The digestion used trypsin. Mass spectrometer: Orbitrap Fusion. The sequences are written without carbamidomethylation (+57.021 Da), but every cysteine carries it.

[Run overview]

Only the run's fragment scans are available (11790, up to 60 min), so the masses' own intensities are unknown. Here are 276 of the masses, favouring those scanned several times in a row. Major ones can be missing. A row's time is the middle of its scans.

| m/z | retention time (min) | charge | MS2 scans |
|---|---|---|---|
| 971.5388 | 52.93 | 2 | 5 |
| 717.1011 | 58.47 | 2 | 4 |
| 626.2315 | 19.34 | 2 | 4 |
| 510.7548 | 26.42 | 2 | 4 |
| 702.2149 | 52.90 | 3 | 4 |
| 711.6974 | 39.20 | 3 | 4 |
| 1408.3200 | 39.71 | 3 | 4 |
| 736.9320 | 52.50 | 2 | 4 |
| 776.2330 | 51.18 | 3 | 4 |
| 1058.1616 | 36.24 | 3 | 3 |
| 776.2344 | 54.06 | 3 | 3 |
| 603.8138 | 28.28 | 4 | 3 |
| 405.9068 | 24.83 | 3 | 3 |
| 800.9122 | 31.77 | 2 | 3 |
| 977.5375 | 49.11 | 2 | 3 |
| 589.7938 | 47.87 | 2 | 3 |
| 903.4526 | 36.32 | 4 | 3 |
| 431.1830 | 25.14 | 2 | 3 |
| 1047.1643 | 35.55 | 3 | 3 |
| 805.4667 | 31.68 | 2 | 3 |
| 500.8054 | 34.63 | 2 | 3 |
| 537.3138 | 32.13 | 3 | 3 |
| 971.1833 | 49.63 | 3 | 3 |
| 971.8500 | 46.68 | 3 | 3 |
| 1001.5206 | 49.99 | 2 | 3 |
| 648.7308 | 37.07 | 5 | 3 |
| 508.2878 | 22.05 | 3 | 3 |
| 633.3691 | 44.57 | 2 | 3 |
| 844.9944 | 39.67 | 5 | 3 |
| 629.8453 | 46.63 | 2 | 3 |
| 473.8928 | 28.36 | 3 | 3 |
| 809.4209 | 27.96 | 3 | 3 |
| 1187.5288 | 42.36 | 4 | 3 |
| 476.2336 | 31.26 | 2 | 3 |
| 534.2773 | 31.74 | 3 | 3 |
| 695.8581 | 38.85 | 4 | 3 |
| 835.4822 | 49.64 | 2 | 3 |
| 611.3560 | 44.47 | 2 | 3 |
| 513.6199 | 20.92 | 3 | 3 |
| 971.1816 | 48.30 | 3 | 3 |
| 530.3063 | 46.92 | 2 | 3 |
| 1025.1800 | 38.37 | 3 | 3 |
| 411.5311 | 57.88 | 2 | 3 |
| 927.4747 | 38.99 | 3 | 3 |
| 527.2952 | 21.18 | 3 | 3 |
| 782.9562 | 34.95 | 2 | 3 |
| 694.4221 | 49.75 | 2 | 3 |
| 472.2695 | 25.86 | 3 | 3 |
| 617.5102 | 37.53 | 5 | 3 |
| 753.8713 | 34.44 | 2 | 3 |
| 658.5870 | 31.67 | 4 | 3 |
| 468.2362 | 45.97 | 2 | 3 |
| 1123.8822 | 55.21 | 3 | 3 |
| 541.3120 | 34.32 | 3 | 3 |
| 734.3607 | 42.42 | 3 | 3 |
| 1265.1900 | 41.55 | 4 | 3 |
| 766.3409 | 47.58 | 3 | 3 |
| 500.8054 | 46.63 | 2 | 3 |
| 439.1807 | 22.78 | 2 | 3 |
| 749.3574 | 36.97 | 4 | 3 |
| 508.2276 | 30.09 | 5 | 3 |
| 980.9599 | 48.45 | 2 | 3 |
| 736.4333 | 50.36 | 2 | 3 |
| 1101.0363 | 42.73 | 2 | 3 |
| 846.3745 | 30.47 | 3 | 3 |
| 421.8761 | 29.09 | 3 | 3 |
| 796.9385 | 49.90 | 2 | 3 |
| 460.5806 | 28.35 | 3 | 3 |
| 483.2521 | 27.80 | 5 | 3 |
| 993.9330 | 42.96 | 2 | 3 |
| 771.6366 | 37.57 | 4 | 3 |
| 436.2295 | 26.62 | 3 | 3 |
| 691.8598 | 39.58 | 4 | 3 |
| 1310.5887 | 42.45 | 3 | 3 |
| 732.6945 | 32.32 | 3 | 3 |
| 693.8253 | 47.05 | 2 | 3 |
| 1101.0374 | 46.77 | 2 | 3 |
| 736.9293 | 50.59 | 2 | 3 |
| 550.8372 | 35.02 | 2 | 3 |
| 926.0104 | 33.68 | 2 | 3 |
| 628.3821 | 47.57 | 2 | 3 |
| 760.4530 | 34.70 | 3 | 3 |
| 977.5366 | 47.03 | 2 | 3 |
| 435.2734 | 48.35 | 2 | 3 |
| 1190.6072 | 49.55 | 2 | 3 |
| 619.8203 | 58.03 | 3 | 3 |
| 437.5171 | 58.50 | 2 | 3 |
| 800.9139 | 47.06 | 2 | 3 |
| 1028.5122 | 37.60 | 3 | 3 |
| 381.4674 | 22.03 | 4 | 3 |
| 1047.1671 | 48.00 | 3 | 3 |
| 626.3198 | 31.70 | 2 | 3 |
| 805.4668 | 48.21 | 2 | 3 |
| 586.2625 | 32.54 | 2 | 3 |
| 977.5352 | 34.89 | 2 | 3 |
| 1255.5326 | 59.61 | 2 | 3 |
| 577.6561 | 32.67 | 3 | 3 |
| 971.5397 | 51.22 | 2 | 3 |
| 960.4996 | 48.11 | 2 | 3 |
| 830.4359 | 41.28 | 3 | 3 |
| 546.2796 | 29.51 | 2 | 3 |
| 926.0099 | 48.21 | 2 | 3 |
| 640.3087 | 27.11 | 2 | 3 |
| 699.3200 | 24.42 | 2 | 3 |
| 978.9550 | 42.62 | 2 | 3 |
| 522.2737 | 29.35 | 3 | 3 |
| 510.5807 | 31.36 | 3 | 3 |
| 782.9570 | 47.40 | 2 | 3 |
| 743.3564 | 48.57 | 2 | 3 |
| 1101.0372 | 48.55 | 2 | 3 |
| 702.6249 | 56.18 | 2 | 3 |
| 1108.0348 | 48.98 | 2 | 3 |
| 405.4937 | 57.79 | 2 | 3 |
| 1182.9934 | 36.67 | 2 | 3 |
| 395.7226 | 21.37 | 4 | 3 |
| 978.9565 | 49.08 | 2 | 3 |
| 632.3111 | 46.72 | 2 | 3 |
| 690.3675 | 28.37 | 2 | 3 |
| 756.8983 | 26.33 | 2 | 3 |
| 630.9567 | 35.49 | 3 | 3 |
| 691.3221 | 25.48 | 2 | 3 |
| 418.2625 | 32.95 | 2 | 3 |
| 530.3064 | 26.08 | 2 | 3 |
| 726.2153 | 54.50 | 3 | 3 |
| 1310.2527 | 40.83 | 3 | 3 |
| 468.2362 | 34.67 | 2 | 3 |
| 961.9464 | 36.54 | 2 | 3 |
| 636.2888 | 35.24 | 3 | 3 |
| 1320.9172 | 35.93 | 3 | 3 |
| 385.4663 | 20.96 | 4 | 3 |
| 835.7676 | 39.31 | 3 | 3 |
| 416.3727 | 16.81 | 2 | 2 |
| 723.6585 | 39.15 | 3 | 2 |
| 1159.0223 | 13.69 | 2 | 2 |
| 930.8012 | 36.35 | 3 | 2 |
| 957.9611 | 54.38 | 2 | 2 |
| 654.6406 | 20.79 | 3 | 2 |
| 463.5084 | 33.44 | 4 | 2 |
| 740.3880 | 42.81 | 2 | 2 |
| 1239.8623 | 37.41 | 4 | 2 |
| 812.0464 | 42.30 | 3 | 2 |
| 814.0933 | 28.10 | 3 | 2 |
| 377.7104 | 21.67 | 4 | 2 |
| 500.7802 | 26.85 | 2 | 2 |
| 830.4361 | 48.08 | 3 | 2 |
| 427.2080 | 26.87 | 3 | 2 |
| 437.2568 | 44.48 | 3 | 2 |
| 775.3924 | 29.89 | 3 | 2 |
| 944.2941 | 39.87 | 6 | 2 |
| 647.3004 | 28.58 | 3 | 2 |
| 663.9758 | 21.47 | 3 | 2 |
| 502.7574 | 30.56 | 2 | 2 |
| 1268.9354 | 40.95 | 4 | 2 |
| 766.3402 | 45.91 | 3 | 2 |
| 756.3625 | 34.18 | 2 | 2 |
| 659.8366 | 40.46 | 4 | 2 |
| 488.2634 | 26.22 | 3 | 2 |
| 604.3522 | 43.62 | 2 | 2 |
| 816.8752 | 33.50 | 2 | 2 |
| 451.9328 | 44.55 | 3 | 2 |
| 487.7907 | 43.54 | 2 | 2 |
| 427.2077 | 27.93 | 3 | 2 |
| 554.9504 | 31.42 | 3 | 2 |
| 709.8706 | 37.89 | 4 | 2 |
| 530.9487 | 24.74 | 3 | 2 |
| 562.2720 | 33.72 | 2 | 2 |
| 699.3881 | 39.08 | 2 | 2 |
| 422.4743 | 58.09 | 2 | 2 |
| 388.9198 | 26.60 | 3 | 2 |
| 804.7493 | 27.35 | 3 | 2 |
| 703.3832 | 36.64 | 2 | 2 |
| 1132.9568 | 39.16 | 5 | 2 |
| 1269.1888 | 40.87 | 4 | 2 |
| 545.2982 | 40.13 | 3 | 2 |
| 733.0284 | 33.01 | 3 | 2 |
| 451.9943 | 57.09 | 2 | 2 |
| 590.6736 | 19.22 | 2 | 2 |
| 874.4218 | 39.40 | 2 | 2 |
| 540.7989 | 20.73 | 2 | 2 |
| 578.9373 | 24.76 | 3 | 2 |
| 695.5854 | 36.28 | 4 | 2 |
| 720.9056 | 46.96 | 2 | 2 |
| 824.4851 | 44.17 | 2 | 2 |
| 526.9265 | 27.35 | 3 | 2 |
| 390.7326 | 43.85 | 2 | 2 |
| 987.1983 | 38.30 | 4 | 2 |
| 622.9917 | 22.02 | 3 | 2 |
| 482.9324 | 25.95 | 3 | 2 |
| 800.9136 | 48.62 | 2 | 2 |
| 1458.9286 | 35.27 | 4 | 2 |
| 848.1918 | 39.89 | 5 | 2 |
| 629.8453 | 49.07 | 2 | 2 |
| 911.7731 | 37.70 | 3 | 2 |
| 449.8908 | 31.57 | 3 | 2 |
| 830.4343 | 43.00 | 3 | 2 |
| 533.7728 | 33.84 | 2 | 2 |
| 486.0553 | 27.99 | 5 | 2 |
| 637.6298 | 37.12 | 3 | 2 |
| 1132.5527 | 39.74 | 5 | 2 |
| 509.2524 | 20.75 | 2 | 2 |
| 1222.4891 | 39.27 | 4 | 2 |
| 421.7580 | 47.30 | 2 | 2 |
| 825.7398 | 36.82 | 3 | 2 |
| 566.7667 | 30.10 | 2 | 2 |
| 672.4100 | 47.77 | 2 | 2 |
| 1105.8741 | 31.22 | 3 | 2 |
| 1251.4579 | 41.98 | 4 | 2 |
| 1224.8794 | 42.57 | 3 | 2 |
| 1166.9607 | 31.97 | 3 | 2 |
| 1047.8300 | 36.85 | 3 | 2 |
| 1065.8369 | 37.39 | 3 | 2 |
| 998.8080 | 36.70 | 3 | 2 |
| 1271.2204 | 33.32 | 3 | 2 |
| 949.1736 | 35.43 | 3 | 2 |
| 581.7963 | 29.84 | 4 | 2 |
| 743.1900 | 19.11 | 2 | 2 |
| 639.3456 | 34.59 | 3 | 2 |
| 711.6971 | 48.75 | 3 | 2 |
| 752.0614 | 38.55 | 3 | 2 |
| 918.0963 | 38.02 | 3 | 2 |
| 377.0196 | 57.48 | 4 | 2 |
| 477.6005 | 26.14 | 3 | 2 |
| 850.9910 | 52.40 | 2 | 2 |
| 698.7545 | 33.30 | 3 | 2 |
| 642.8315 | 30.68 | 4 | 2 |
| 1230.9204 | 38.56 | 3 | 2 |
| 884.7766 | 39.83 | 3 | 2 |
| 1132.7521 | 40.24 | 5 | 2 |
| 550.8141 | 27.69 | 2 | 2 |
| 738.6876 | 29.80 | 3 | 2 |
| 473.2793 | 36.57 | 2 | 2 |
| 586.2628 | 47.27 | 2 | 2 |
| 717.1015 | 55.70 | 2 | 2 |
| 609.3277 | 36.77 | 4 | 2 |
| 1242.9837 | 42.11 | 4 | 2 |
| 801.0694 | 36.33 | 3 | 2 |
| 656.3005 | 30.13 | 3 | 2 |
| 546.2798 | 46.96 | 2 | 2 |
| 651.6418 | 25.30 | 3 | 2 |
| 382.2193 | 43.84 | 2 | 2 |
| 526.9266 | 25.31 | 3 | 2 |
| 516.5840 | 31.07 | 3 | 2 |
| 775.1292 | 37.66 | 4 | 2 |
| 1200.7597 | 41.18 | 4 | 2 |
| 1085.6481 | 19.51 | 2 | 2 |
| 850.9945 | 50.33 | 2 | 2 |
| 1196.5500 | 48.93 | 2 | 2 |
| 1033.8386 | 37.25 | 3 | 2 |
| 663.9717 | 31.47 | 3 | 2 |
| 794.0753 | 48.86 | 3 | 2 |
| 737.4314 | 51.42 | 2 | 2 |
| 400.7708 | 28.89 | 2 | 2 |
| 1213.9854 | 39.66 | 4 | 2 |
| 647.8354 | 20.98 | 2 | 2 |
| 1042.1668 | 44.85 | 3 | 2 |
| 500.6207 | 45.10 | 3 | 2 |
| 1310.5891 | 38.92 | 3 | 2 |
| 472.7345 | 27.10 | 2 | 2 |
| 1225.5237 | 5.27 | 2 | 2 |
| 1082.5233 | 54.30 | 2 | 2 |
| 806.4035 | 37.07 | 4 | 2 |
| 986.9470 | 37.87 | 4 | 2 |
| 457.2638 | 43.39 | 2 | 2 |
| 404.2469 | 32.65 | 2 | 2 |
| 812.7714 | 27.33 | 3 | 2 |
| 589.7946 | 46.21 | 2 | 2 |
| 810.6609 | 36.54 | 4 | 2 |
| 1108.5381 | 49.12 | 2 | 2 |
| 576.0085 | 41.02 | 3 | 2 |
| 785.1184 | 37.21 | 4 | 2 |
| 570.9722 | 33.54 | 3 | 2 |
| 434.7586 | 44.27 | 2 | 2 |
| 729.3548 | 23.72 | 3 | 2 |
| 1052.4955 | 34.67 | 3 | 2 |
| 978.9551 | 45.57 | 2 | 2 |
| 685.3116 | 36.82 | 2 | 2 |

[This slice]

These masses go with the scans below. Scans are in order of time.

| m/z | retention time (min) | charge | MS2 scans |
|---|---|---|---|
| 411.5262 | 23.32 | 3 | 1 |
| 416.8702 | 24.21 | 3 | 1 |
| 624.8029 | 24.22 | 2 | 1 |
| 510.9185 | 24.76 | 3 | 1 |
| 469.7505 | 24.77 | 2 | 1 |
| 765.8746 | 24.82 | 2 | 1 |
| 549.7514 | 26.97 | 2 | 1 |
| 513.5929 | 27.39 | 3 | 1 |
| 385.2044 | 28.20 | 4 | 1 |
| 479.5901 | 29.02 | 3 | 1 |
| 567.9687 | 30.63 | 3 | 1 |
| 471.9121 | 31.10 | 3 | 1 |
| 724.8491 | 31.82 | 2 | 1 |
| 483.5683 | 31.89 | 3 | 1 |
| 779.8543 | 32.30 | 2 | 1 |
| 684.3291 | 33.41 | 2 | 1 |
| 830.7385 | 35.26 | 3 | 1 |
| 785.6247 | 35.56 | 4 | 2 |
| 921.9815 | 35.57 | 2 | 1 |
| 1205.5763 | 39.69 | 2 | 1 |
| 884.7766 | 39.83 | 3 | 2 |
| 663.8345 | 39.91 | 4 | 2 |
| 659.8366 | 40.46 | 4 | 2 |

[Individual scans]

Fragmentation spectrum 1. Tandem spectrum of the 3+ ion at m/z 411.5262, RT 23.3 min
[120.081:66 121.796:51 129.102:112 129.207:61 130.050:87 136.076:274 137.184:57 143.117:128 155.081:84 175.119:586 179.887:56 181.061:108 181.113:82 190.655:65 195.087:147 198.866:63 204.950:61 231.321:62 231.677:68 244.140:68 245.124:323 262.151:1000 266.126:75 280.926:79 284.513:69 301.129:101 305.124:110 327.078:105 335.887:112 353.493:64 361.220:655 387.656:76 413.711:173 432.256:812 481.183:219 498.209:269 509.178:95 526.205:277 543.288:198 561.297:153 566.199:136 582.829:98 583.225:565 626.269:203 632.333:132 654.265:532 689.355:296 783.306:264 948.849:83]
Putative peptide: ENYHGAEAVSR (confident, 99%)
Assignments: 262.151 (y2+) | 432.256 (y4+) | 361.220 (y3+) | 175.119 (y1+) | 583.225 (b5-H2O+) | 654.265 (b6-H2O+) | 245.124 (y2-NH3+) | 689.355 (y7+) | 526.205 (b4-H2O+) | 136.076 (imm Y) | 783.306 (b7-H2O+) | 543.288 (y5-H2O+) | 413.711 (y8++) | 561.297 (y5+) | 195.087 (HG internal) | 632.333 (y6+) | 301.129 (YH internal) | 181.113 (y3++) | 266.126 (HGA internal) | 244.140 (y2-H2O+)

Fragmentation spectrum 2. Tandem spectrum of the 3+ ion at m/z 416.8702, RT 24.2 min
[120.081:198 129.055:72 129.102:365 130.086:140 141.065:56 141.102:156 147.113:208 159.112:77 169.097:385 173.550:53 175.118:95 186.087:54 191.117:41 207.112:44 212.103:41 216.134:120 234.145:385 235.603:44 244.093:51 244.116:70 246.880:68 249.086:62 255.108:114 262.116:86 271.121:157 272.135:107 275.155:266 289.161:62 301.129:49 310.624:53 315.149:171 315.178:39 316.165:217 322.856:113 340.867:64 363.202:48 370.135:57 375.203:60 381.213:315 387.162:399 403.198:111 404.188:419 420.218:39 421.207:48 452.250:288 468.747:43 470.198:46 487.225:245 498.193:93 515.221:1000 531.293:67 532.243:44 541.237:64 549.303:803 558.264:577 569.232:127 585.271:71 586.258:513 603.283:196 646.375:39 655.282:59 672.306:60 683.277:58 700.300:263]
Putative peptide: DRDQANPAFSK (confident, 99%)
Assignments: 515.221 (b4+) | 549.303 (y5+) | 558.264 (a5+) | 586.258 (b5+) | 387.162 (b3+) | 169.097 (PA internal) | 234.145 (y2+) | 129.102 (y1-H2O+) | 381.213 (y3+) | 452.250 (y4+) | 275.155 (y5++) | 700.300 (b6+) | 487.225 (a4+) | 316.165 (PAF internal) | 147.113 (y1+) | 120.081 (imm F) | 141.102 (PA-CO internal) | 130.086 (y1-NH3+) | 569.232 (b5-NH3+) | 216.134 (y2-H2O+) | 255.108 (b2-NH3+) | 403.198 (PAFS internal) | 272.135 (b2+) | 498.193 (b4-NH3+) | 531.293 (y5-H2O+) | 672.306 (a6+) | 683.277 (b6-NH3+) | 370.135 (b3-NH3+) | 186.087 (AN internal) | 244.093 (DQ internal) | 363.202 (y3-H2O+) | 212.103 (NP internal)

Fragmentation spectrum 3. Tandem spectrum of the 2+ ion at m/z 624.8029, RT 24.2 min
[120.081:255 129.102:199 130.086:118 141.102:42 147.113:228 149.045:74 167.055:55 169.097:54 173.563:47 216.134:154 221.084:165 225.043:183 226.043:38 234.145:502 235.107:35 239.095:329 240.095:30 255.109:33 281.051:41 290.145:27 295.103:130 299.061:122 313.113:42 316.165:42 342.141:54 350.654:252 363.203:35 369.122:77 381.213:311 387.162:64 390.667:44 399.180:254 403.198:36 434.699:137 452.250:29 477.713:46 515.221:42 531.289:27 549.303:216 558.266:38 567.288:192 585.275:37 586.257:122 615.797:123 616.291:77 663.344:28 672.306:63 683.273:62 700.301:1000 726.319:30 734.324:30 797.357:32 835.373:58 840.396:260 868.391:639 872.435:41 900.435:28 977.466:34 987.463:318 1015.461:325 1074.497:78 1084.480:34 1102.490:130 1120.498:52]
The same neutral mass as scan 2, in a different charge state and at about the same time. Recurring here: that scan's b4+, b5+, b6+, y1+, y2+, y3+, y4+ and y5+.
Putative peptide: DRDQANPAFSK (confident, 99%)
Assignments: 700.301 (b6+) | 868.391 (b8+) | 234.145 (y2+) | 1015.461 (b9+) | 987.463 (a9+) | 381.213 (y3+) | 840.396 (a8+) | 120.081 (imm F) | 399.180 (b7++) | 350.654 (b6++) | 147.113 (y1+) | 549.303 (y5+) | 129.102 (y1-H2O+) | 567.288 (y10++) | 216.134 (y2-H2O+) | 434.699 (b8++) | 1102.490 (b10+) | 615.797 (p-H2O++) | 586.257 (b5+) | 130.086 (y1-NH3+) | 1074.497 (a10+) | 616.291 (p-NH3++) | 387.162 (b3+) | 672.306 (a6+) | 683.273 (b6-NH3+) | 342.141 (b6-NH3++) | 169.097 (PA internal) | 390.667 (b7-NH3++) | 141.102 (PA-CO internal) | 316.165 (PAF internal) | 515.221 (b4+) | 558.266 (a5+) | 403.198 (PAFS internal) | 235.107 (FS internal) | 363.203 (y3-H2O+) | 1084.480 (b10-H2O+) | 977.466 (y9+) | 255.109 (b2-NH3+) | 797.357 (b7+) | 452.250 (y4+) | 663.344 (y6+) | 531.289 (y5-H2O+)

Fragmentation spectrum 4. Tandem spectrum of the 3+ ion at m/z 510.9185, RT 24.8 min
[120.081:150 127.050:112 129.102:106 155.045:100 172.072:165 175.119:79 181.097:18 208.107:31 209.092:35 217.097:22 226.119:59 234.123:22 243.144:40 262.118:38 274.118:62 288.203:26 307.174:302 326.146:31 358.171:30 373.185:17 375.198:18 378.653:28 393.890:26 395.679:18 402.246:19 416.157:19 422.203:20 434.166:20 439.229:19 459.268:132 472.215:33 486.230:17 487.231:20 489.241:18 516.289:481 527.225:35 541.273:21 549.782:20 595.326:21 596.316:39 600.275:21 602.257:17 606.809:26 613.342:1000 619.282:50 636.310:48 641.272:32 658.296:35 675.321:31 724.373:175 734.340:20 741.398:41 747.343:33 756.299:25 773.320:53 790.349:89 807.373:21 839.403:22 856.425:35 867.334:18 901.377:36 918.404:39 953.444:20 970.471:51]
Putative peptide: GNFNKNDQPGGNLR (confident, 99%)
Assignments: 613.342 (y6+) | 516.289 (y5+) | 307.174 (y6++) | 724.373 (y7-NH3+) | 172.072 (b2+) | 120.081 (imm F) | 459.268 (y4+) | 155.045 (b2-NH3+) | 790.349 (b7+) | 175.119 (y1+) | 226.119 (QP internal) | 773.320 (b7-NH3+) | 970.471 (y9+) | 741.398 (y7+) | 243.144 (NK internal) | 596.316 (y6-NH3+) | 918.404 (b8+) | 262.118 (NF internal) | 901.377 (b8-NH3+) | 856.425 (y8+) | 658.296 (b6-NH3+) | 472.215 (NKND internal) | 675.321 (b6+) | 326.146 (PGGN internal) | 358.171 (KND internal) | 606.809 (y11++) | 288.203 (y2+) | 839.403 (y8-NH3+) | 234.123 (NF-CO internal) | 541.273 (y10-NH3++) | 953.444 (y9-NH3+) | 549.782 (y10++) | 439.229 (PGGNL internal) | 416.157 (b4-NH3+) | 402.246 (y3+) | 395.679 (b7++) | 486.230 (KNDQ internal)

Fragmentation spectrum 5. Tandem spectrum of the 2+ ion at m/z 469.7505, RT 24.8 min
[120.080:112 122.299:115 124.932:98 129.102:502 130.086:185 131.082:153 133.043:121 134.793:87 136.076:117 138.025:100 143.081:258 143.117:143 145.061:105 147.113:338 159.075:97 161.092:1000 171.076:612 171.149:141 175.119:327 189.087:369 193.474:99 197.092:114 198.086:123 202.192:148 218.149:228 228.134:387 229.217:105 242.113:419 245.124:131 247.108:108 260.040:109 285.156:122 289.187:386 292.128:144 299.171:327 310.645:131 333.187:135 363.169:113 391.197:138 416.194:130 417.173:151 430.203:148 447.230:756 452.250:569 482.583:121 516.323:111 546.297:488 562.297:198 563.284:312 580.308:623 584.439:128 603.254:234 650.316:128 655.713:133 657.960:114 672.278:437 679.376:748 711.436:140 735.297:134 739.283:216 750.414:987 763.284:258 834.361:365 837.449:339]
Putative peptide: TSAVQYAAK (confident, 99%)
Assignments: 161.092 (a2+) | 750.414 (y7+) | 679.376 (y6+) | 580.308 (y5+) | 171.076 (b2-H2O+) | 452.250 (y4+) | 129.102 (y1-H2O+) | 242.113 (b3-H2O+) | 228.134 (VQ internal) | 289.187 (y3+) | 189.087 (b2+) | 837.449 (y8+) | 147.113 (y1+) | 299.171 (AVQ internal) | 563.284 (y5-NH3+) | 143.081 (AA internal) | 218.149 (y2+) | 130.086 (y1-NH3+) | 131.082 (SA-CO internal) | 292.128 (QY internal) | 391.197 (VQY internal) | 650.316 (b6+) | 136.076 (imm Y) | 363.169 (QYA internal) | 159.075 (SA internal)

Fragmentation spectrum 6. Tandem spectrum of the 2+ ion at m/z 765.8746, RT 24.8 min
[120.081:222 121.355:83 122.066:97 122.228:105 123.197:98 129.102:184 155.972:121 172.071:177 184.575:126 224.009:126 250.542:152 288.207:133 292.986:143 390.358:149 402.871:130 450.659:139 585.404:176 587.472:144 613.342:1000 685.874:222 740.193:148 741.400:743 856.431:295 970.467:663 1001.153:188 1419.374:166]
Same neutral mass as scan 4, at another charge and at about the same time. The peaks in common include that scan's b2+, y2+, y6+, y7+, y8+ and y9+.
Putative peptide: GNFNKNDQPGGNLR (fairly confident, 90%)
Assignments: 613.342 (y6+) | 741.400 (y7+) | 970.467 (y9+) | 856.431 (y8+) | 120.081 (imm F) | 172.071 (b2+) | 288.207 (y2+)

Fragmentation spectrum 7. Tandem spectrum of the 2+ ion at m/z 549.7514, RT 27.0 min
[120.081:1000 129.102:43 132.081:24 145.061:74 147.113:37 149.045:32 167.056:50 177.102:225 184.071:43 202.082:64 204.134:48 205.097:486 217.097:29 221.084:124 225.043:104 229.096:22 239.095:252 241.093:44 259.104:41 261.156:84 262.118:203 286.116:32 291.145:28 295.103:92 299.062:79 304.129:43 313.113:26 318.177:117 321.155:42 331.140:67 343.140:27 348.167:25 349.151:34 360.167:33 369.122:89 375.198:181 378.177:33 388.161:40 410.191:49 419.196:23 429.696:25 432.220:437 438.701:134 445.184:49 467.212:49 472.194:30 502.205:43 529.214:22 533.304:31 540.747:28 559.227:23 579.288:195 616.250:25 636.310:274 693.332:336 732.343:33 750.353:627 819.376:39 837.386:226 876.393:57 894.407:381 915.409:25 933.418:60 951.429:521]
Putative peptide: FGGSGGGFGGGGGK (confident, 99%)
Assignments: 120.081 (imm F) | 750.353 (y10+) | 951.429 (y13+) | 205.097 (b2+) | 432.220 (y6+) | 894.407 (y12+) | 693.332 (y9+) | 636.310 (y8+) | 837.386 (y11+) | 177.102 (a2+) | 262.118 (b3+) | 579.288 (y7+) | 375.198 (y5+) | 438.701 (y12-H2O++) | 318.177 (y4+) | 261.156 (y3+) | 145.061 (GS internal) | 331.140 (b4-H2O+) | 202.082 (GGS internal) | 933.418 (y13-H2O+) | 876.393 (y12-H2O+) | 445.184 (b6-H2O+) | 467.212 (y13-H2O++) | 410.191 (y11-H2O++) | 204.134 (y2+) | 129.102 (y1-H2O+) | 184.071 (GGS-H2O internal) | 502.205 (b7-H2O+) | 321.155 (a4+) | 259.104 (GGSG internal) | 388.161 (b5-H2O+) | 819.376 (y11-H2O+) | 147.113 (y1+) | 349.151 (b4+) | 540.747 (p-H2O++) | 419.196 (y11++)

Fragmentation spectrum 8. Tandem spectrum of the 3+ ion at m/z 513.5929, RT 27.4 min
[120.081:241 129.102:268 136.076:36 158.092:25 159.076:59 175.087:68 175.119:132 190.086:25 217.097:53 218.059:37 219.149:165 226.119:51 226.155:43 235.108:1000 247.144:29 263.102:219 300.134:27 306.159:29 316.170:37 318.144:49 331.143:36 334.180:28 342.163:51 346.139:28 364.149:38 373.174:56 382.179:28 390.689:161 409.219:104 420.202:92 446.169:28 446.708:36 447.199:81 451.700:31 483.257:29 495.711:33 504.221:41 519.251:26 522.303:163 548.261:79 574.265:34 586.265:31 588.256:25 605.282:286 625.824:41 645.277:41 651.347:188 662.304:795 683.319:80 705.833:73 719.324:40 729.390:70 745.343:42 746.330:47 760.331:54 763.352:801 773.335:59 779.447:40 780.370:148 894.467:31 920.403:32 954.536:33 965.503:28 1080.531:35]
Putative peptide: KCGLDADKELAYR (fairly confident, 90%)
Assignments: 651.347 (y5+) | 522.303 (y4+) | 175.119 (y1+) | 409.219 (y3+) | 705.833 (y12++) | 760.331 (b7+) | 625.824 (y11++) | 779.447 (y6+) | 136.076 (imm Y) | 1080.531 (y9+) | 574.265 (b5+) | 894.467 (y7+) | 483.257 (y8++) | 965.503 (y8+) | 158.092 (y1-NH3+)

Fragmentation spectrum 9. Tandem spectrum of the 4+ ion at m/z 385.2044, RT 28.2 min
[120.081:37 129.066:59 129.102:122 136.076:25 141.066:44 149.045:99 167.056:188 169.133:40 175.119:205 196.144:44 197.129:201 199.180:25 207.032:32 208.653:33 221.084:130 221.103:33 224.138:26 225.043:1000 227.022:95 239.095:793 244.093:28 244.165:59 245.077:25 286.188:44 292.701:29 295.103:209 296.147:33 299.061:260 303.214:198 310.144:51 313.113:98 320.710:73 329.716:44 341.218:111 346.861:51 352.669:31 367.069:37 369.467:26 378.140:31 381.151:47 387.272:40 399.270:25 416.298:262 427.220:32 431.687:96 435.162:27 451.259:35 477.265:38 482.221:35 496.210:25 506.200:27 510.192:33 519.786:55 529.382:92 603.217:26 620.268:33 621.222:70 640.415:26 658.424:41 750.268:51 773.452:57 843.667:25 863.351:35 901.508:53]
Putative peptide: QLEEHGADELLKR (confident, 99%)
Assignments: 416.298 (y3+) | 175.119 (y1+) | 303.214 (y2+) | 431.687 (b8-H2O++) | 529.382 (y4+) | 320.710 (y5-H2O++) | 773.452 (y6+) | 519.786 (y9++) | 901.508 (y8+) | 346.861 (y9+++) | 310.144 (b5-H2O++) | 381.151 (HGAD internal) | 329.716 (y5++) | 286.188 (y2-NH3+) | 658.424 (y5+) | 863.351 (b8-NH3+) | 451.259 (y8++) | 482.221 (b4-H2O+) | 208.653 (y3++) | 620.268 (b5-NH3+) | 244.093 (GAD internal) | 640.415 (y5-H2O+) | 224.138 (b2-H2O+) | 496.210 (b9-H2O++) | 399.270 (y3-NH3+)

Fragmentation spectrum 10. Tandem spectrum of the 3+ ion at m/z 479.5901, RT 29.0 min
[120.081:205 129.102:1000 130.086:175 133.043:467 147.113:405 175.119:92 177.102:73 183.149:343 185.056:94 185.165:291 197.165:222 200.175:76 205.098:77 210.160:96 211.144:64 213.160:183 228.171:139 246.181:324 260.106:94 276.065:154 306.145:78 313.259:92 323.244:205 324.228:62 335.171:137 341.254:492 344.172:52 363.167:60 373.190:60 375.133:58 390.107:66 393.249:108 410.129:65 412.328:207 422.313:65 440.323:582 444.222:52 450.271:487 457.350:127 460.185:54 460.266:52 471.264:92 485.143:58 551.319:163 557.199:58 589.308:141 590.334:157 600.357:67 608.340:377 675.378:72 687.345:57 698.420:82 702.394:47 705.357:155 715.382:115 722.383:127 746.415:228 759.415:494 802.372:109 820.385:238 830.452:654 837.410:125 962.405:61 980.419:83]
Putative peptide: KVIVCDNGTGFVK (confident, 99%)
Assignments: 129.102 (y1-H2O+) | 440.323 (b4+) | 341.254 (b3+) | 450.271 (y4+) | 133.043 (imm C(cam)) | 147.113 (y1+) | 608.340 (y6+) | 246.181 (y2+) | 185.165 (VI-CO internal) | 820.385 (y8-NH3+) | 412.328 (a4+) | 323.244 (b3-H2O+) | 120.081 (imm F) | 213.160 (VI internal) | 130.086 (y1-NH3+) | 551.319 (y5+) | 590.334 (y6-H2O+) | 705.357 (y7-NH3+) | 276.065 (CD internal) | 228.171 (b2+) | 722.383 (y7+) | 837.410 (y8+) | 715.382 (b6+) | 393.249 (y3+) | 210.160 (b2-H2O+) | 260.106 (VC internal) | 313.259 (a3+) | 980.419 (y9-NH3+) | 306.145 (TGF internal) | 205.098 (GF internal) | 200.175 (a2+) | 177.102 (GF-CO internal) | 600.357 (b5+) | 390.107 (CDN internal) | 422.313 (b4-H2O+) | 211.144 (b2-NH3+) | 324.228 (b3-NH3+) | 373.190 (IVC internal) | 363.167 (GTGF internal) | 375.133 (VCD internal)

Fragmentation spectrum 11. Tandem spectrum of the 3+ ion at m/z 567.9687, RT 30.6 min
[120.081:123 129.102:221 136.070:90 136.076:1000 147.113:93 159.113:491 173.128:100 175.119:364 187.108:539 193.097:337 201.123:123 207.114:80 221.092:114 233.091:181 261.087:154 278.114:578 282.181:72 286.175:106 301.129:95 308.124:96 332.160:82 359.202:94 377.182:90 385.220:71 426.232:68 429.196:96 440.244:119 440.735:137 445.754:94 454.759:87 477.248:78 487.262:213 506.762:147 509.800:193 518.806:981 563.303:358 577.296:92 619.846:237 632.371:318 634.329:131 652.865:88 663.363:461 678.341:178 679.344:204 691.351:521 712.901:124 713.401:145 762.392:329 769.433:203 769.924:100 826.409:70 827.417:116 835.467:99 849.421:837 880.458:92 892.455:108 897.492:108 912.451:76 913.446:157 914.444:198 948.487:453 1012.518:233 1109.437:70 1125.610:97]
Putative peptide: YNVSLLDQHSELKR (confident, 99%)
Assignments: 136.076 (imm Y) | 278.114 (b2+) | 187.108 (VS internal) | 159.113 (VS-CO internal) | 663.363 (y11++) | 175.119 (y1+) | 563.303 (y9++) | 632.371 (y5+) | 619.846 (y10++) | 1012.518 (y8+) | 769.433 (y6+) | 261.087 (b2-NH3+) | 506.762 (y8++) | 713.401 (y12++ 13C) | 440.735 (y7-NH3++) | 712.901 (y12++) | 201.123 (SL internal) | 440.244 (y7-H2O++) | 897.492 (y7+) | 769.924 (y13++) | 173.128 (SL-CO internal) | 1125.610 (y9+) | 577.296 (b5+) | 880.458 (y7-NH3+) | 377.182 (b3+) | 385.220 (y6++)

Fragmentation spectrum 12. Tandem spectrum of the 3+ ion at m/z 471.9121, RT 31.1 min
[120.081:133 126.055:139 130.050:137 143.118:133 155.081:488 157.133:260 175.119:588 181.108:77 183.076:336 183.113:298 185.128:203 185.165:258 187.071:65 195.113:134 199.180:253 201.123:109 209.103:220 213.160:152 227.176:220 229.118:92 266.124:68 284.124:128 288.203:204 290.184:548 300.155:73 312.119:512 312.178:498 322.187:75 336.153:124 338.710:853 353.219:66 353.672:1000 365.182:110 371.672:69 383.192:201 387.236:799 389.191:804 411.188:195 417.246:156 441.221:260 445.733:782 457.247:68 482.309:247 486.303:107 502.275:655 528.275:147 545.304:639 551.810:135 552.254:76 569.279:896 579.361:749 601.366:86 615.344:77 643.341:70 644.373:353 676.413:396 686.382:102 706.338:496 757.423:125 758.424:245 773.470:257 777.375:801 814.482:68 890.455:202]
Putative peptide: [-17.0265]-QAEVLLAHQEHR (confident, 99%)
Assignments: 353.672 (y5++) | 569.279 (y4+) | 389.191 (y6++) | 777.375 (y6+) | 445.733 (y7++) | 502.275 (y8++) | 175.119 (y1+) | 312.119 (b3+) | 312.178 (y2+) | 706.338 (y5+) | 155.081 (a2+) | 183.076 (b2+) | 441.221 (y3+) | 185.165 (VL-CO internal) | 199.180 (LL-CO internal) | 209.103 (AH internal) | 227.176 (LL internal) | 890.455 (y7+) | 383.192 (a4+) | 411.188 (b4+) | 213.160 (VL internal) | 551.810 (y9++) | 284.124 (a3+) | 201.123 (EV-CO internal) | 229.118 (EV internal) | 181.108 (AH-CO internal) | 552.254 (y4-NH3+) | 322.187 (LAH internal) | 300.155 (AEV internal) | 643.341 (y11-NH3++) | 266.124 (HQ internal)
Likely interfering peptide: ALAAELPTR/2 at m/z 471.27, with 185.128 (b2+) | 486.303 (y4+) | 615.344 (y5+) | 686.382 (y6+) | 757.423 (y7+)

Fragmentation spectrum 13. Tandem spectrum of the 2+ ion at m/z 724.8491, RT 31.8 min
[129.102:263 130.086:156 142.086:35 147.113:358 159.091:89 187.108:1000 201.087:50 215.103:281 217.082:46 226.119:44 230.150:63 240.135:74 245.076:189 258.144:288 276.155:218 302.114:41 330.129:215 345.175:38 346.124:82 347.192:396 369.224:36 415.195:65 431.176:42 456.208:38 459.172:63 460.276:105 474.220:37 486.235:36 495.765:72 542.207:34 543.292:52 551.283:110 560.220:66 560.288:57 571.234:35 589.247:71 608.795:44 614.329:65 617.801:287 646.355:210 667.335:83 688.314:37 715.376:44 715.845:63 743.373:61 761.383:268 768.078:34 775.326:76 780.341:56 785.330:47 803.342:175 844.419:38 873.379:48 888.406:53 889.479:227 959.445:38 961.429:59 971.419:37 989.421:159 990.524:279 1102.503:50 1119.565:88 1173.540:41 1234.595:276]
Putative peptide: DVDETKDWIAEK (confident, 99%)
Assignments: 187.108 (a2+) | 347.192 (y3+) | 147.113 (y1+) | 258.144 (y2-H2O+) | 617.801 (y10++) | 215.103 (b2+) | 990.524 (y8+) | 1234.595 (y10+) | 761.383 (y6+) | 129.102 (y1-H2O+) | 889.479 (y7+) | 276.155 (y2+) | 330.129 (b3+) | 646.355 (y5+) | 245.076 (DE internal) | 803.342 (b7+) | 989.421 (b8+) | 130.086 (y1-NH3+) | 551.283 (y9-H2O++) | 460.276 (y4+) | 159.091 (imm W) | 1119.565 (y9+) | 667.335 (y11++) | 346.124 (DET internal) | 495.765 (y8++) | 560.220 (b5+) | 415.195 (DWI internal) | 715.845 (p-H2O++) | 230.150 (TK internal) | 459.172 (b4+) | 743.373 (y6-H2O+) | 961.429 (a8+) | 560.288 (y9++) | 543.292 (KDWI internal) | 201.087 (AE internal) | 1102.503 (b9+) | 785.330 (b7-H2O+) | 217.082 (DE-CO internal) | 608.795 (y10-H2O++) | 431.176 (a4+) | 302.114 (DW internal) | 1173.540 (b10+) | 345.175 (TKD internal) | 688.314 (b6+) | 971.419 (b8-H2O+) | 474.220 (DETK internal) | 486.235 (DWIA internal) | 542.207 (b5-H2O+)

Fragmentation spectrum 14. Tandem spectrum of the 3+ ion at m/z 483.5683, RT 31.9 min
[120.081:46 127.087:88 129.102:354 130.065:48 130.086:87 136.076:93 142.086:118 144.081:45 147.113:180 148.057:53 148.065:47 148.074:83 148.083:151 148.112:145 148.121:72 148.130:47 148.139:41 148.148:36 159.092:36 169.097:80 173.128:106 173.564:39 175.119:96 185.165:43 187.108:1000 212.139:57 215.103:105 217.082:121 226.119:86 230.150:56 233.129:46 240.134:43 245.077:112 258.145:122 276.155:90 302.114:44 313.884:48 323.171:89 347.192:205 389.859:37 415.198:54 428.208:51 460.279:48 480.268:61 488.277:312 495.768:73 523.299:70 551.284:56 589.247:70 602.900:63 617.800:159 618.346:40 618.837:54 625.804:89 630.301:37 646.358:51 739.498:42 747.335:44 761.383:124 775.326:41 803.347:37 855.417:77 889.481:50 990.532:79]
Same neutral mass as scan 13, at another charge and at about the same time. The peaks in common include scan 13's y3+, y4+, y5+, y6+, y7+, y8+, y8++ and y10++.
Putative peptide: DVDETKDWIAEK (confident, 99%)
Assignments: 187.108 (a2+) | 129.102 (y1-H2O+) | 347.192 (y3+) | 147.113 (y1+) | 617.800 (y10++) | 761.383 (y6+) | 258.145 (y2-H2O+) | 217.082 (DE-CO internal) | 245.077 (DE internal) | 215.103 (b2+) | 276.155 (y2+) | 130.086 (y1-NH3+) | 990.532 (y8+) | 495.768 (y8++) | 212.139 (TK-H2O internal) | 230.150 (TK internal) | 551.284 (y9-H2O++) | 415.198 (DWI internal) | 646.358 (y5+) | 889.481 (y7+) | 460.279 (y4+) | 302.114 (DW internal) | 803.347 (b7+) | 159.092 (imm W)

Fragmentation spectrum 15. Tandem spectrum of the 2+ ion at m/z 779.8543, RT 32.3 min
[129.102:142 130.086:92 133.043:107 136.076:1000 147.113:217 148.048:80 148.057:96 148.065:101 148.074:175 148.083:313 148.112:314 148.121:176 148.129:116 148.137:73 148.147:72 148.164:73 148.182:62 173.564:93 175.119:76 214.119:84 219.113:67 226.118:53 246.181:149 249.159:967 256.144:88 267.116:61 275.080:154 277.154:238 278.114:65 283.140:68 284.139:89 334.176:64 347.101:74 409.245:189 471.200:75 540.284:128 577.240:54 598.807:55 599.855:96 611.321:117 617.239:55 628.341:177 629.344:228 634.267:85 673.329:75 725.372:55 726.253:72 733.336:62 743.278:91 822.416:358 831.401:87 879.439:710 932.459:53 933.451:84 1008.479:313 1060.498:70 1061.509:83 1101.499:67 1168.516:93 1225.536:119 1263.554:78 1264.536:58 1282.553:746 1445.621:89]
Putative peptide: LYGGCEGPNAMYVK (confident, 99%)
Assignments: 136.076 (imm Y) | 249.159 (a2+) | 1282.553 (y12+) | 879.439 (y8+) | 822.416 (y7+) | 1008.479 (y9+) | 277.154 (b2+) | 147.113 (y1+) | 409.245 (y3+) | 275.080 (GGC internal) | 246.181 (y2+) | 129.102 (y1-H2O+) | 540.284 (y4+) | 1225.536 (y11+) | 611.321 (y5+) | 133.043 (imm C(cam)) | 1168.516 (y10+) | 130.086 (y1-NH3+) | 1445.621 (y13+) | 347.101 (GCE internal) | 283.140 (PNA internal) | 278.114 (YGG internal) | 334.176 (b3+) | 1264.536 (y12-H2O+) | 577.240 (PNAMY internal)

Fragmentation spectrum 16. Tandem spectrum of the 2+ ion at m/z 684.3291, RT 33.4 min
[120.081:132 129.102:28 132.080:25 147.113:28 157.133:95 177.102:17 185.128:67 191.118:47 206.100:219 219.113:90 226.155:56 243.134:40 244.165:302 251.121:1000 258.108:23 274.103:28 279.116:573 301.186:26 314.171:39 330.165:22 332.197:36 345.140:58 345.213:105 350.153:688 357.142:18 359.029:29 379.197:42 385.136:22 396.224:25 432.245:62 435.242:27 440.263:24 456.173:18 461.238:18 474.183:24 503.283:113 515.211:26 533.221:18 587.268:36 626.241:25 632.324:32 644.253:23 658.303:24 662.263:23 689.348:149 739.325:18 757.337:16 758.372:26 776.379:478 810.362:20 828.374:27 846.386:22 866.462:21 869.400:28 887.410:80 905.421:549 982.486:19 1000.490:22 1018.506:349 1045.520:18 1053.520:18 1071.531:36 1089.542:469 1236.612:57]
Putative peptide: MFALESGEASTPK (confident, 99%)
Assignments: 251.121 (a2+) | 350.153 (b3+) | 279.116 (b2+) | 905.421 (y9+) | 776.379 (y8+) | 1089.542 (y11+) | 1018.506 (y10+) | 244.165 (y2+) | 689.348 (y7+) | 120.081 (imm F) | 503.283 (y5+) | 345.213 (y3+) | 157.133 (AL-CO internal) | 219.113 (FA internal) | 887.410 (y9-H2O+) | 185.128 (AL internal) | 432.245 (y4+) | 345.140 (SGEA internal) | 1236.612 (y12+) | 226.155 (y2-H2O+) | 191.118 (FA-CO internal) | 243.134 (LE internal) | 314.171 (ALE internal) | 1071.531 (y11-H2O+) | 332.197 (FAL internal) | 632.324 (y6+) | 147.113 (y1+) | 274.103 (ESG internal) | 129.102 (y1-H2O+) | 758.372 (y8-H2O+) | 258.108 (GEA internal) | 1000.490 (y10-H2O+) | 330.165 (LES internal) | 461.238 (FALE internal)

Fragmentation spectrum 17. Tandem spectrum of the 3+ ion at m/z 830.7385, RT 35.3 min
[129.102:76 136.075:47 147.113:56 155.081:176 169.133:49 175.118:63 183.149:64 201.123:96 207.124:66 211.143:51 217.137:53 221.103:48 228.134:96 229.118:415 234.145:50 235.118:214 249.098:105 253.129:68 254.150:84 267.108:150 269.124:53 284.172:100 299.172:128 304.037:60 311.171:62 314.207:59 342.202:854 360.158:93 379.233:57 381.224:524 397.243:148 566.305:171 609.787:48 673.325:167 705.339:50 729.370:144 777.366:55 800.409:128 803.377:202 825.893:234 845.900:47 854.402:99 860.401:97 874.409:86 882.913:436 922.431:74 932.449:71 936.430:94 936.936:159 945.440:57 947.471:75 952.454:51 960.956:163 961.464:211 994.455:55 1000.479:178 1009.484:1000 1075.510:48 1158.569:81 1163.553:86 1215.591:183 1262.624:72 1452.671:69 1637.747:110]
Putative peptide: LDLMPGVGGPGSGHGPNFAYGGAPHK (confident, 99%)
Assignments: 1009.484 (y22++) | 342.202 (b3+) | 381.224 (y3+) | 882.913 (y19++) | 229.118 (b2+) | 825.893 (y17++) | 235.118 (PH internal) | 961.464 (y21++ 13C) | 1215.591 (y12+) | 1000.479 (y22-H2O++) | 155.081 (PG internal) | 566.305 (y6+) | 960.956 (y21++) | 729.370 (y7+) | 800.409 (y8+) | 284.172 (y2+) | 854.402 (y18++) | 201.123 (a2+) | 360.158 (DLM internal) | 1163.553 (b25-H2O++) | 254.150 (PGV internal) | 1158.569 (y11+) | 129.102 (y1-H2O+) | 947.471 (y9+) | 932.449 (y20++) | 207.124 (PH-CO internal) | 311.171 (PGVG internal) | 314.207 (a3+) | 147.113 (y1+) | 777.366 (y16++) | 269.124 (GPN internal) | 952.454 (y21-NH3++) | 705.339 (y14++) | 136.075 (imm Y) | 845.900 (b18++)

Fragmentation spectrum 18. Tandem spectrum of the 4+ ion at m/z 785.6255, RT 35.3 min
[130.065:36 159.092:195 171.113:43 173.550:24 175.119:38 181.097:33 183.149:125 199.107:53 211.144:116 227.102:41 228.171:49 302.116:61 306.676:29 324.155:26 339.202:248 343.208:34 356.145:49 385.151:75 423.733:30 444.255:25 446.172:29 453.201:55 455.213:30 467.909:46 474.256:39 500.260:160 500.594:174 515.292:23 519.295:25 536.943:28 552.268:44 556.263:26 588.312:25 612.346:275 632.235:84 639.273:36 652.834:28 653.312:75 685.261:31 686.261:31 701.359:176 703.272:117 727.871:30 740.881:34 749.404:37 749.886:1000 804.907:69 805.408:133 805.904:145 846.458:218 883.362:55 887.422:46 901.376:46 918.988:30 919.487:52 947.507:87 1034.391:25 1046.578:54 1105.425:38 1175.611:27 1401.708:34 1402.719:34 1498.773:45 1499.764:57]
Putative peptide: ESWPGM[+15.9949]GSGEAPTPLQPPEEVTPHPATPAR (fairly confident, 85%) / ESWP[+15.9949]GMGSGEAPTPLQPPEEVTPHPATPAR (doubtful, 10%)
The peaks do not settle the modification site.
Assignments (first sequence): 749.886 (y14++) | 612.346 (y6+) | 339.202 (PLQ internal) | 846.458 (y8+) | 159.092 (imm W) | 701.359 (y13++) | 500.594 (y14+++ 13C) | 500.260 (y14+++) | 805.904 (y15-NH3++ 13C) | 805.408 (y15-NH3++) | 183.149 (PL-CO internal) | 211.144 (PL internal) | 947.507 (y9+) | 385.151 (b3-H2O+) | 653.312 (PPEEVT internal) | 804.907 (y15-H2O++) | 302.116 (PGM[+15.9949] internal) | 1499.764 (y14+ 13C) | 453.201 (PPEE internal) | 1046.578 (y10+) | 199.107 (PT internal) | 919.487 (y17++ 13C) | 356.145 (PEE internal) | 467.909 (y13+++) | 1498.773 (y14+) | 552.268 (PPEEV internal) | 171.113 (PT-CO internal) | 227.102 (PE internal) | 474.256 (y9++) | 1105.425 (b11+) | 175.119 (y1+) | 749.404 (y7+) | 343.208 (y3+) | 740.881 (y14-H2O++) | 1402.719 (y13+ 13C) | 1401.708 (y13+) | 181.097 (PT-H2O internal) | 686.261 (b6-H2O+) | 455.213 (PEEV internal) | 423.733 (y8++) | 918.988 (y17++) | 306.676 (y6++) | 446.172 (PGM[+15.9949]GS internal) | 652.834 (y12++) | 1175.611 (y11+) | 556.263 (PEEVT internal) | 324.155 (PPE internal) | 588.312 (y11++) | 1034.391 (b10+) | 444.255 (y4+) | 515.292 (y5+)

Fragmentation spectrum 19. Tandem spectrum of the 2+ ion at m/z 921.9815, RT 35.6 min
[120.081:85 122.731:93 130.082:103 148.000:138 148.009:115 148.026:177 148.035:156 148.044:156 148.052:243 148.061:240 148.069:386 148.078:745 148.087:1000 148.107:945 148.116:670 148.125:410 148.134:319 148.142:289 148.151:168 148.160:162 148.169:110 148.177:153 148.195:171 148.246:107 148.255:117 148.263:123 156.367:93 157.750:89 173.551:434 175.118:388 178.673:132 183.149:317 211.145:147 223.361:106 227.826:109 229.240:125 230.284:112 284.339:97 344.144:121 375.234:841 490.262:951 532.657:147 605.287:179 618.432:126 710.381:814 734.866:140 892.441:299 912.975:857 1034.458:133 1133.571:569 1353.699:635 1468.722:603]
Putative peptide: PILRDDQISSLDDISR (fairly confident, 90%)
Assignments: 490.262 (y4+) | 912.975 (p-H2O++) | 375.234 (y3+) | 710.381 (b6+) | 1353.699 (b12+) | 1468.722 (b13+) | 1133.571 (y10+) | 175.118 (y1+) | 183.149 (a2+) | 892.441 (y8+) | 605.287 (y5+) | 211.145 (b2+) | 734.866 (b13++) | 344.144 (LDD internal)

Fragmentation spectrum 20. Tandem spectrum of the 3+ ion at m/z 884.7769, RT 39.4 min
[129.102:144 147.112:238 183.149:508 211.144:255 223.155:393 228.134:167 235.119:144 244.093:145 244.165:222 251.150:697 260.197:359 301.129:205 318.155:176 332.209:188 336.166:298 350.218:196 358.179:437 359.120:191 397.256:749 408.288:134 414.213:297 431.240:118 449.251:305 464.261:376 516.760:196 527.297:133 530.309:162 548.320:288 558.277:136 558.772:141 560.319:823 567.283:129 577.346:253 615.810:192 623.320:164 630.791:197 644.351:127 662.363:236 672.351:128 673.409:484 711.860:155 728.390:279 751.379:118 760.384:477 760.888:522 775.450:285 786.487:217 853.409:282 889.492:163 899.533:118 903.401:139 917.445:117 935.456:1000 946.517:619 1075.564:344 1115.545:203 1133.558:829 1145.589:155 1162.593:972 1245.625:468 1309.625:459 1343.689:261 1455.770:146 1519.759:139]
Putative peptide: TPHLVNLNEDPLM[+15.9949]SECLLYHIK (confident, 99%)
Assignments: 1162.593 (y9+) | 1133.558 (b10+) | 560.319 (y4+) | 397.256 (y3+) | 251.150 (HL internal) | 946.517 (y7+) | 760.888 (y12++ 13C) | 183.149 (PL-CO internal) | 673.409 (y5+) | 760.384 (y12++) | 1245.625 (y10-CH4SO+) | 1309.625 (y10+) | 358.179 (PLM[+15.9949] internal) | 223.155 (HL-CO internal) | 464.261 (HLVN internal) | 260.197 (y2+) | 1075.564 (y8+) | 449.251 (b4+) | 336.166 (b3+) | 414.213 (LYH internal) | 548.320 (b5+) | 775.450 (b7+) | 728.390 (y12-CH4SO++) | 1343.689 (b12+) | 211.144 (PL internal) | 147.112 (y1+) | 662.363 (b6+) | 786.487 (y6+) | 301.129 (YH internal) | 1115.545 (b10-H2O+) | 350.218 (HLV internal) | 615.810 (b11++) | 359.120 (NED internal) | 318.155 (b3-H2O+) | 228.134 (NL internal) | 889.492 (b8+) | 530.309 (b5-H2O+) | 711.860 (y11++) | 1455.770 (y12-CH4SO+) | 244.093 (NE internal) | 129.102 (y1-H2O+) | 235.119 (PH internal) | 558.772 (b10-NH3++) | 1519.759 (y12+) | 558.277 (b10-H2O++) | 527.297 (LLYH internal) | 567.283 (b10++) | 672.351 (b12++) | 644.351 (b6-H2O+) | 431.240 (b4-H2O+) | 751.379 (y12-H2O++)

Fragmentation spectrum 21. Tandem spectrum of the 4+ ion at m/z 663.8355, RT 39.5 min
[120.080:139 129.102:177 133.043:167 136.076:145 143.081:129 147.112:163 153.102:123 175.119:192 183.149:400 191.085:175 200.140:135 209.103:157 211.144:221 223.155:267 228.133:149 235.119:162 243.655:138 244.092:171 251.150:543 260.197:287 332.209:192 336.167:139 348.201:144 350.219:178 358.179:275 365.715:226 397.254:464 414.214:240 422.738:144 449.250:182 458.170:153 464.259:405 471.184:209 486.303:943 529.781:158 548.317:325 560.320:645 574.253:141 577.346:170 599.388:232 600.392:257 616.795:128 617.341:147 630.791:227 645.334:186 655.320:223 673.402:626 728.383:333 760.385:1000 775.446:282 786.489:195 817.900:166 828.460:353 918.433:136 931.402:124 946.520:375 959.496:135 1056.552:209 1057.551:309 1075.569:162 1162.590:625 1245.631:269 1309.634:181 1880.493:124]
Same neutral mass as scan 20, in a different charge state and at about the same time. The peaks in common include scan 20's y4+, y5+, y6+, y7+, y8+, y9+, y10+ and y12++.
Putative peptide: TPHLVNLNEDPLM[+15.9949]SECLLYHIK (confident, 99%)
Assignments: 760.385 (y12++) | 560.320 (y4+) | 673.402 (y5+) | 1162.590 (y9+) | 251.150 (HL internal) | 397.254 (y3+) | 464.259 (HLVN internal) | 183.149 (PL-CO internal) | 946.520 (y7+) | 728.383 (y12-CH4SO++) | 548.317 (b5+) | 1057.551 (y8-H2O+) | 260.197 (y2+) | 775.446 (b7+) | 358.179 (PLM[+15.9949] internal) | 1245.631 (y10-CH4SO+) | 223.155 (HL-CO internal) | 414.214 (LYH internal) | 655.320 (y10++) | 211.144 (PL internal) | 786.489 (y6+) | 645.334 (b6-NH3+) | 449.250 (b4+) | 1309.634 (y10+) | 350.219 (HLV internal) | 129.102 (y1-H2O+) | 244.092 (NE internal) | 133.043 (imm C(cam)) | 817.900 (y13++) | 147.112 (y1+) | 1075.569 (y8+) | 235.119 (PH internal) | 228.133 (NL internal) | 136.076 (imm Y) | 348.201 (PHL internal) | 574.253 (PLM[+15.9949]SE internal) | 336.167 (b3+) | 200.140 (NL-CO internal)

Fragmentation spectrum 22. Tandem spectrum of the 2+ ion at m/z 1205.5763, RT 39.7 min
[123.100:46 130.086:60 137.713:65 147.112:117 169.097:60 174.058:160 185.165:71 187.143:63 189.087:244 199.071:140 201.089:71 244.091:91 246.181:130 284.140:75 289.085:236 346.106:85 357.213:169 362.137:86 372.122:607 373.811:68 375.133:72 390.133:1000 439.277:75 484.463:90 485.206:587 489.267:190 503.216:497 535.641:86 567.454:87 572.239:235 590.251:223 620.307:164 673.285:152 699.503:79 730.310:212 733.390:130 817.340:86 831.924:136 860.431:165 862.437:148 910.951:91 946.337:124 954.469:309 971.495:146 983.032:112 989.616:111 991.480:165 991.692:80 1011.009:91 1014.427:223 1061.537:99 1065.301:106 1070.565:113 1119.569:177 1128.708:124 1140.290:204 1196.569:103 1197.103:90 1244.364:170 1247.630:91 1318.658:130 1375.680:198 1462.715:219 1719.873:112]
Putative peptide: [+42.0106]-MDTLSTGSLSGAQKEELMDQVK (confident, 99%)
Assignments: 390.133 (b3+) | 372.122 (b3-H2O+) | 485.206 (b4-H2O+) | 503.216 (b4+) | 954.469 (y18++) | 189.087 (ST internal) | 289.085 (b2+) | 572.239 (b5-H2O+) | 590.251 (b5+) | 1462.715 (y13+) | 730.310 (b7-H2O+) | 1375.680 (y12+) | 489.267 (y4+) | 1119.569 (y9+) | 357.213 (y3-NH3+) | 991.480 (y8+) | 860.431 (y16++) | 620.307 (y5+) | 174.058 (b1+) | 673.285 (b6-H2O+) | 862.437 (y7+) | 831.924 (y15++) | 246.181 (y2+) | 1318.658 (y11+) | 733.390 (y6+) | 147.112 (y1+) | 1719.873 (y16+) | 1196.569 (p-H2O++) | 1061.537 (y20++) | 244.091 (DQ internal) | 1247.630 (y10+) | 1011.009 (y19++) | 910.951 (y17++) | 362.137 (a3+) | 817.340 (b8-H2O+) | 375.133 (MDQ internal) | 130.086 (y1-NH3+)

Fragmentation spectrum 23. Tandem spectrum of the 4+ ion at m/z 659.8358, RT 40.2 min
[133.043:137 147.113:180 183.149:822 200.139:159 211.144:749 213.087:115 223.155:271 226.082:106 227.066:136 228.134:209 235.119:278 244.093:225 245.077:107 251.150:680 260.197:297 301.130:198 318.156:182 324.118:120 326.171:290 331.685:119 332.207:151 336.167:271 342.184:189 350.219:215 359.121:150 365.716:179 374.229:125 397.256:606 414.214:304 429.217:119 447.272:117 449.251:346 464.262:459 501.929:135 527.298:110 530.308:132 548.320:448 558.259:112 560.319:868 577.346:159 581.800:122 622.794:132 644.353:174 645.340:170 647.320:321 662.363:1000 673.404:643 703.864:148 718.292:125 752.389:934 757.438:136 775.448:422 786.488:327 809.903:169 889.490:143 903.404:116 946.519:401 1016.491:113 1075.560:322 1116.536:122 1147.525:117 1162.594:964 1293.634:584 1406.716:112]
Relative to scan 20, the neutral mass is about 15.99 Da lighter. The peaks in common include scan 20's y2+, y3+, y4+, y5+, y6+, y7+, y8+ and y9+. Shifted by that mass, divided by the ion's charge: scan 20's y10+ to 1293.634, y11++ to 703.864, y12++ to 752.389.
Putative peptide: TPHLVNLNEDPLMSECLLYHIK (confident, 99%)
Assignments: 662.363 (b6+) | 1162.594 (y9+) | 752.389 (y12++) | 560.319 (y4+) | 183.149 (PL-CO internal) | 211.144 (PL internal) | 251.150 (HL internal) | 673.404 (y5+) | 397.256 (y3+) | 1293.634 (y10+) | 464.262 (HLVN internal) | 548.320 (b5+) | 775.448 (b7+) | 946.519 (y7+) | 449.251 (b4+) | 786.488 (y6+) | 1075.560 (y8+) | 647.320 (y10++) | 414.214 (LYH internal) | 260.197 (y2+) | 326.171 (DPL internal) | 235.119 (PH internal) | 336.167 (b3+) | 223.155 (HL-CO internal) | 244.093 (NE internal) | 350.219 (HLV internal) | 228.134 (NL internal) | 301.130 (YH internal) | 342.184 (PLM internal) | 318.156 (b3-H2O+) | 147.113 (y1+) | 644.353 (b6-H2O+) | 645.340 (b6-NH3+) | 809.903 (y13++) | 200.139 (NL-CO internal) | 359.121 (NED internal) | 703.864 (y11++) | 889.490 (b8+) | 133.043 (imm C(cam)) | 757.438 (b7-H2O+) | 227.066 (ED-H2O internal) | 501.929 (y12+++) | 530.308 (b5-H2O+) | 718.292 (PLMSEC internal) | 581.800 (y9++) | 1116.536 (b10-NH3+) | 331.685 (b6++) | 429.217 (PLMS internal) | 447.272 (PHLV internal) | 213.087 (DP internal) | 1406.716 (y11+) | 558.259 (PLMSE internal) | 527.298 (LLYH internal) | 245.077 (ED internal) | 226.082 (NE-H2O internal)

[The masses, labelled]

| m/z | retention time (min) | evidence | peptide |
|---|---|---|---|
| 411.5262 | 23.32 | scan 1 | ENYHGAEAVSR |
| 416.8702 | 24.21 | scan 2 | DRDQANPAFSK |
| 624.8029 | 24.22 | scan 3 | DRDQANPAFSK |
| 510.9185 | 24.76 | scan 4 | GNFNKNDQPGGNLR |
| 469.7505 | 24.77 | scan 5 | TSAVQYAAK |
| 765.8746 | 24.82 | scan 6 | GNFNKNDQPGGNLR |
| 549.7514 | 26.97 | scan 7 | FGGSGGGFGGGGGK |
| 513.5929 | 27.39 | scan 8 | KCGLDADKELAYR |
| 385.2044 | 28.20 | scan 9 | QLEEHGADELLKR |
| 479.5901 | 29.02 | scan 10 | KVIVCDNGTGFVK |
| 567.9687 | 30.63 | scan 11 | YNVSLLDQHSELKR |
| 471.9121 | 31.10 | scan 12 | [-17.0265]-QAEVLLAHQEHR |
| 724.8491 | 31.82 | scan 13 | DVDETKDWIAEK |
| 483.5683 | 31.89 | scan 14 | DVDETKDWIAEK |
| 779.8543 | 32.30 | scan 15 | LYGGCEGPNAMYVK |
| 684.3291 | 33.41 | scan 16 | MFALESGEASTPK |
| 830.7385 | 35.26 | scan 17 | LDLMPGVGGPGSGHGPNFAYGGAPHK |
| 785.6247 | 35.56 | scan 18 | ESWPGM[+15.9949]GSGEAPTPLQPPEEVTPHPATPAR (site uncertain) |
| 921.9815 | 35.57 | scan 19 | PILRDDQISSLDDISR |
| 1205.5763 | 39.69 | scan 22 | [+42.0106]-MDTLSTGSLSGAQKEELMDQVK |
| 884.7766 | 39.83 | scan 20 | TPHLVNLNEDPLM[+15.9949]SECLLYHIK |
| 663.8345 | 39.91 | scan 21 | TPHLVNLNEDPLM[+15.9949]SECLLYHIK |
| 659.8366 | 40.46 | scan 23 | TPHLVNLNEDPLMSECLLYHIK |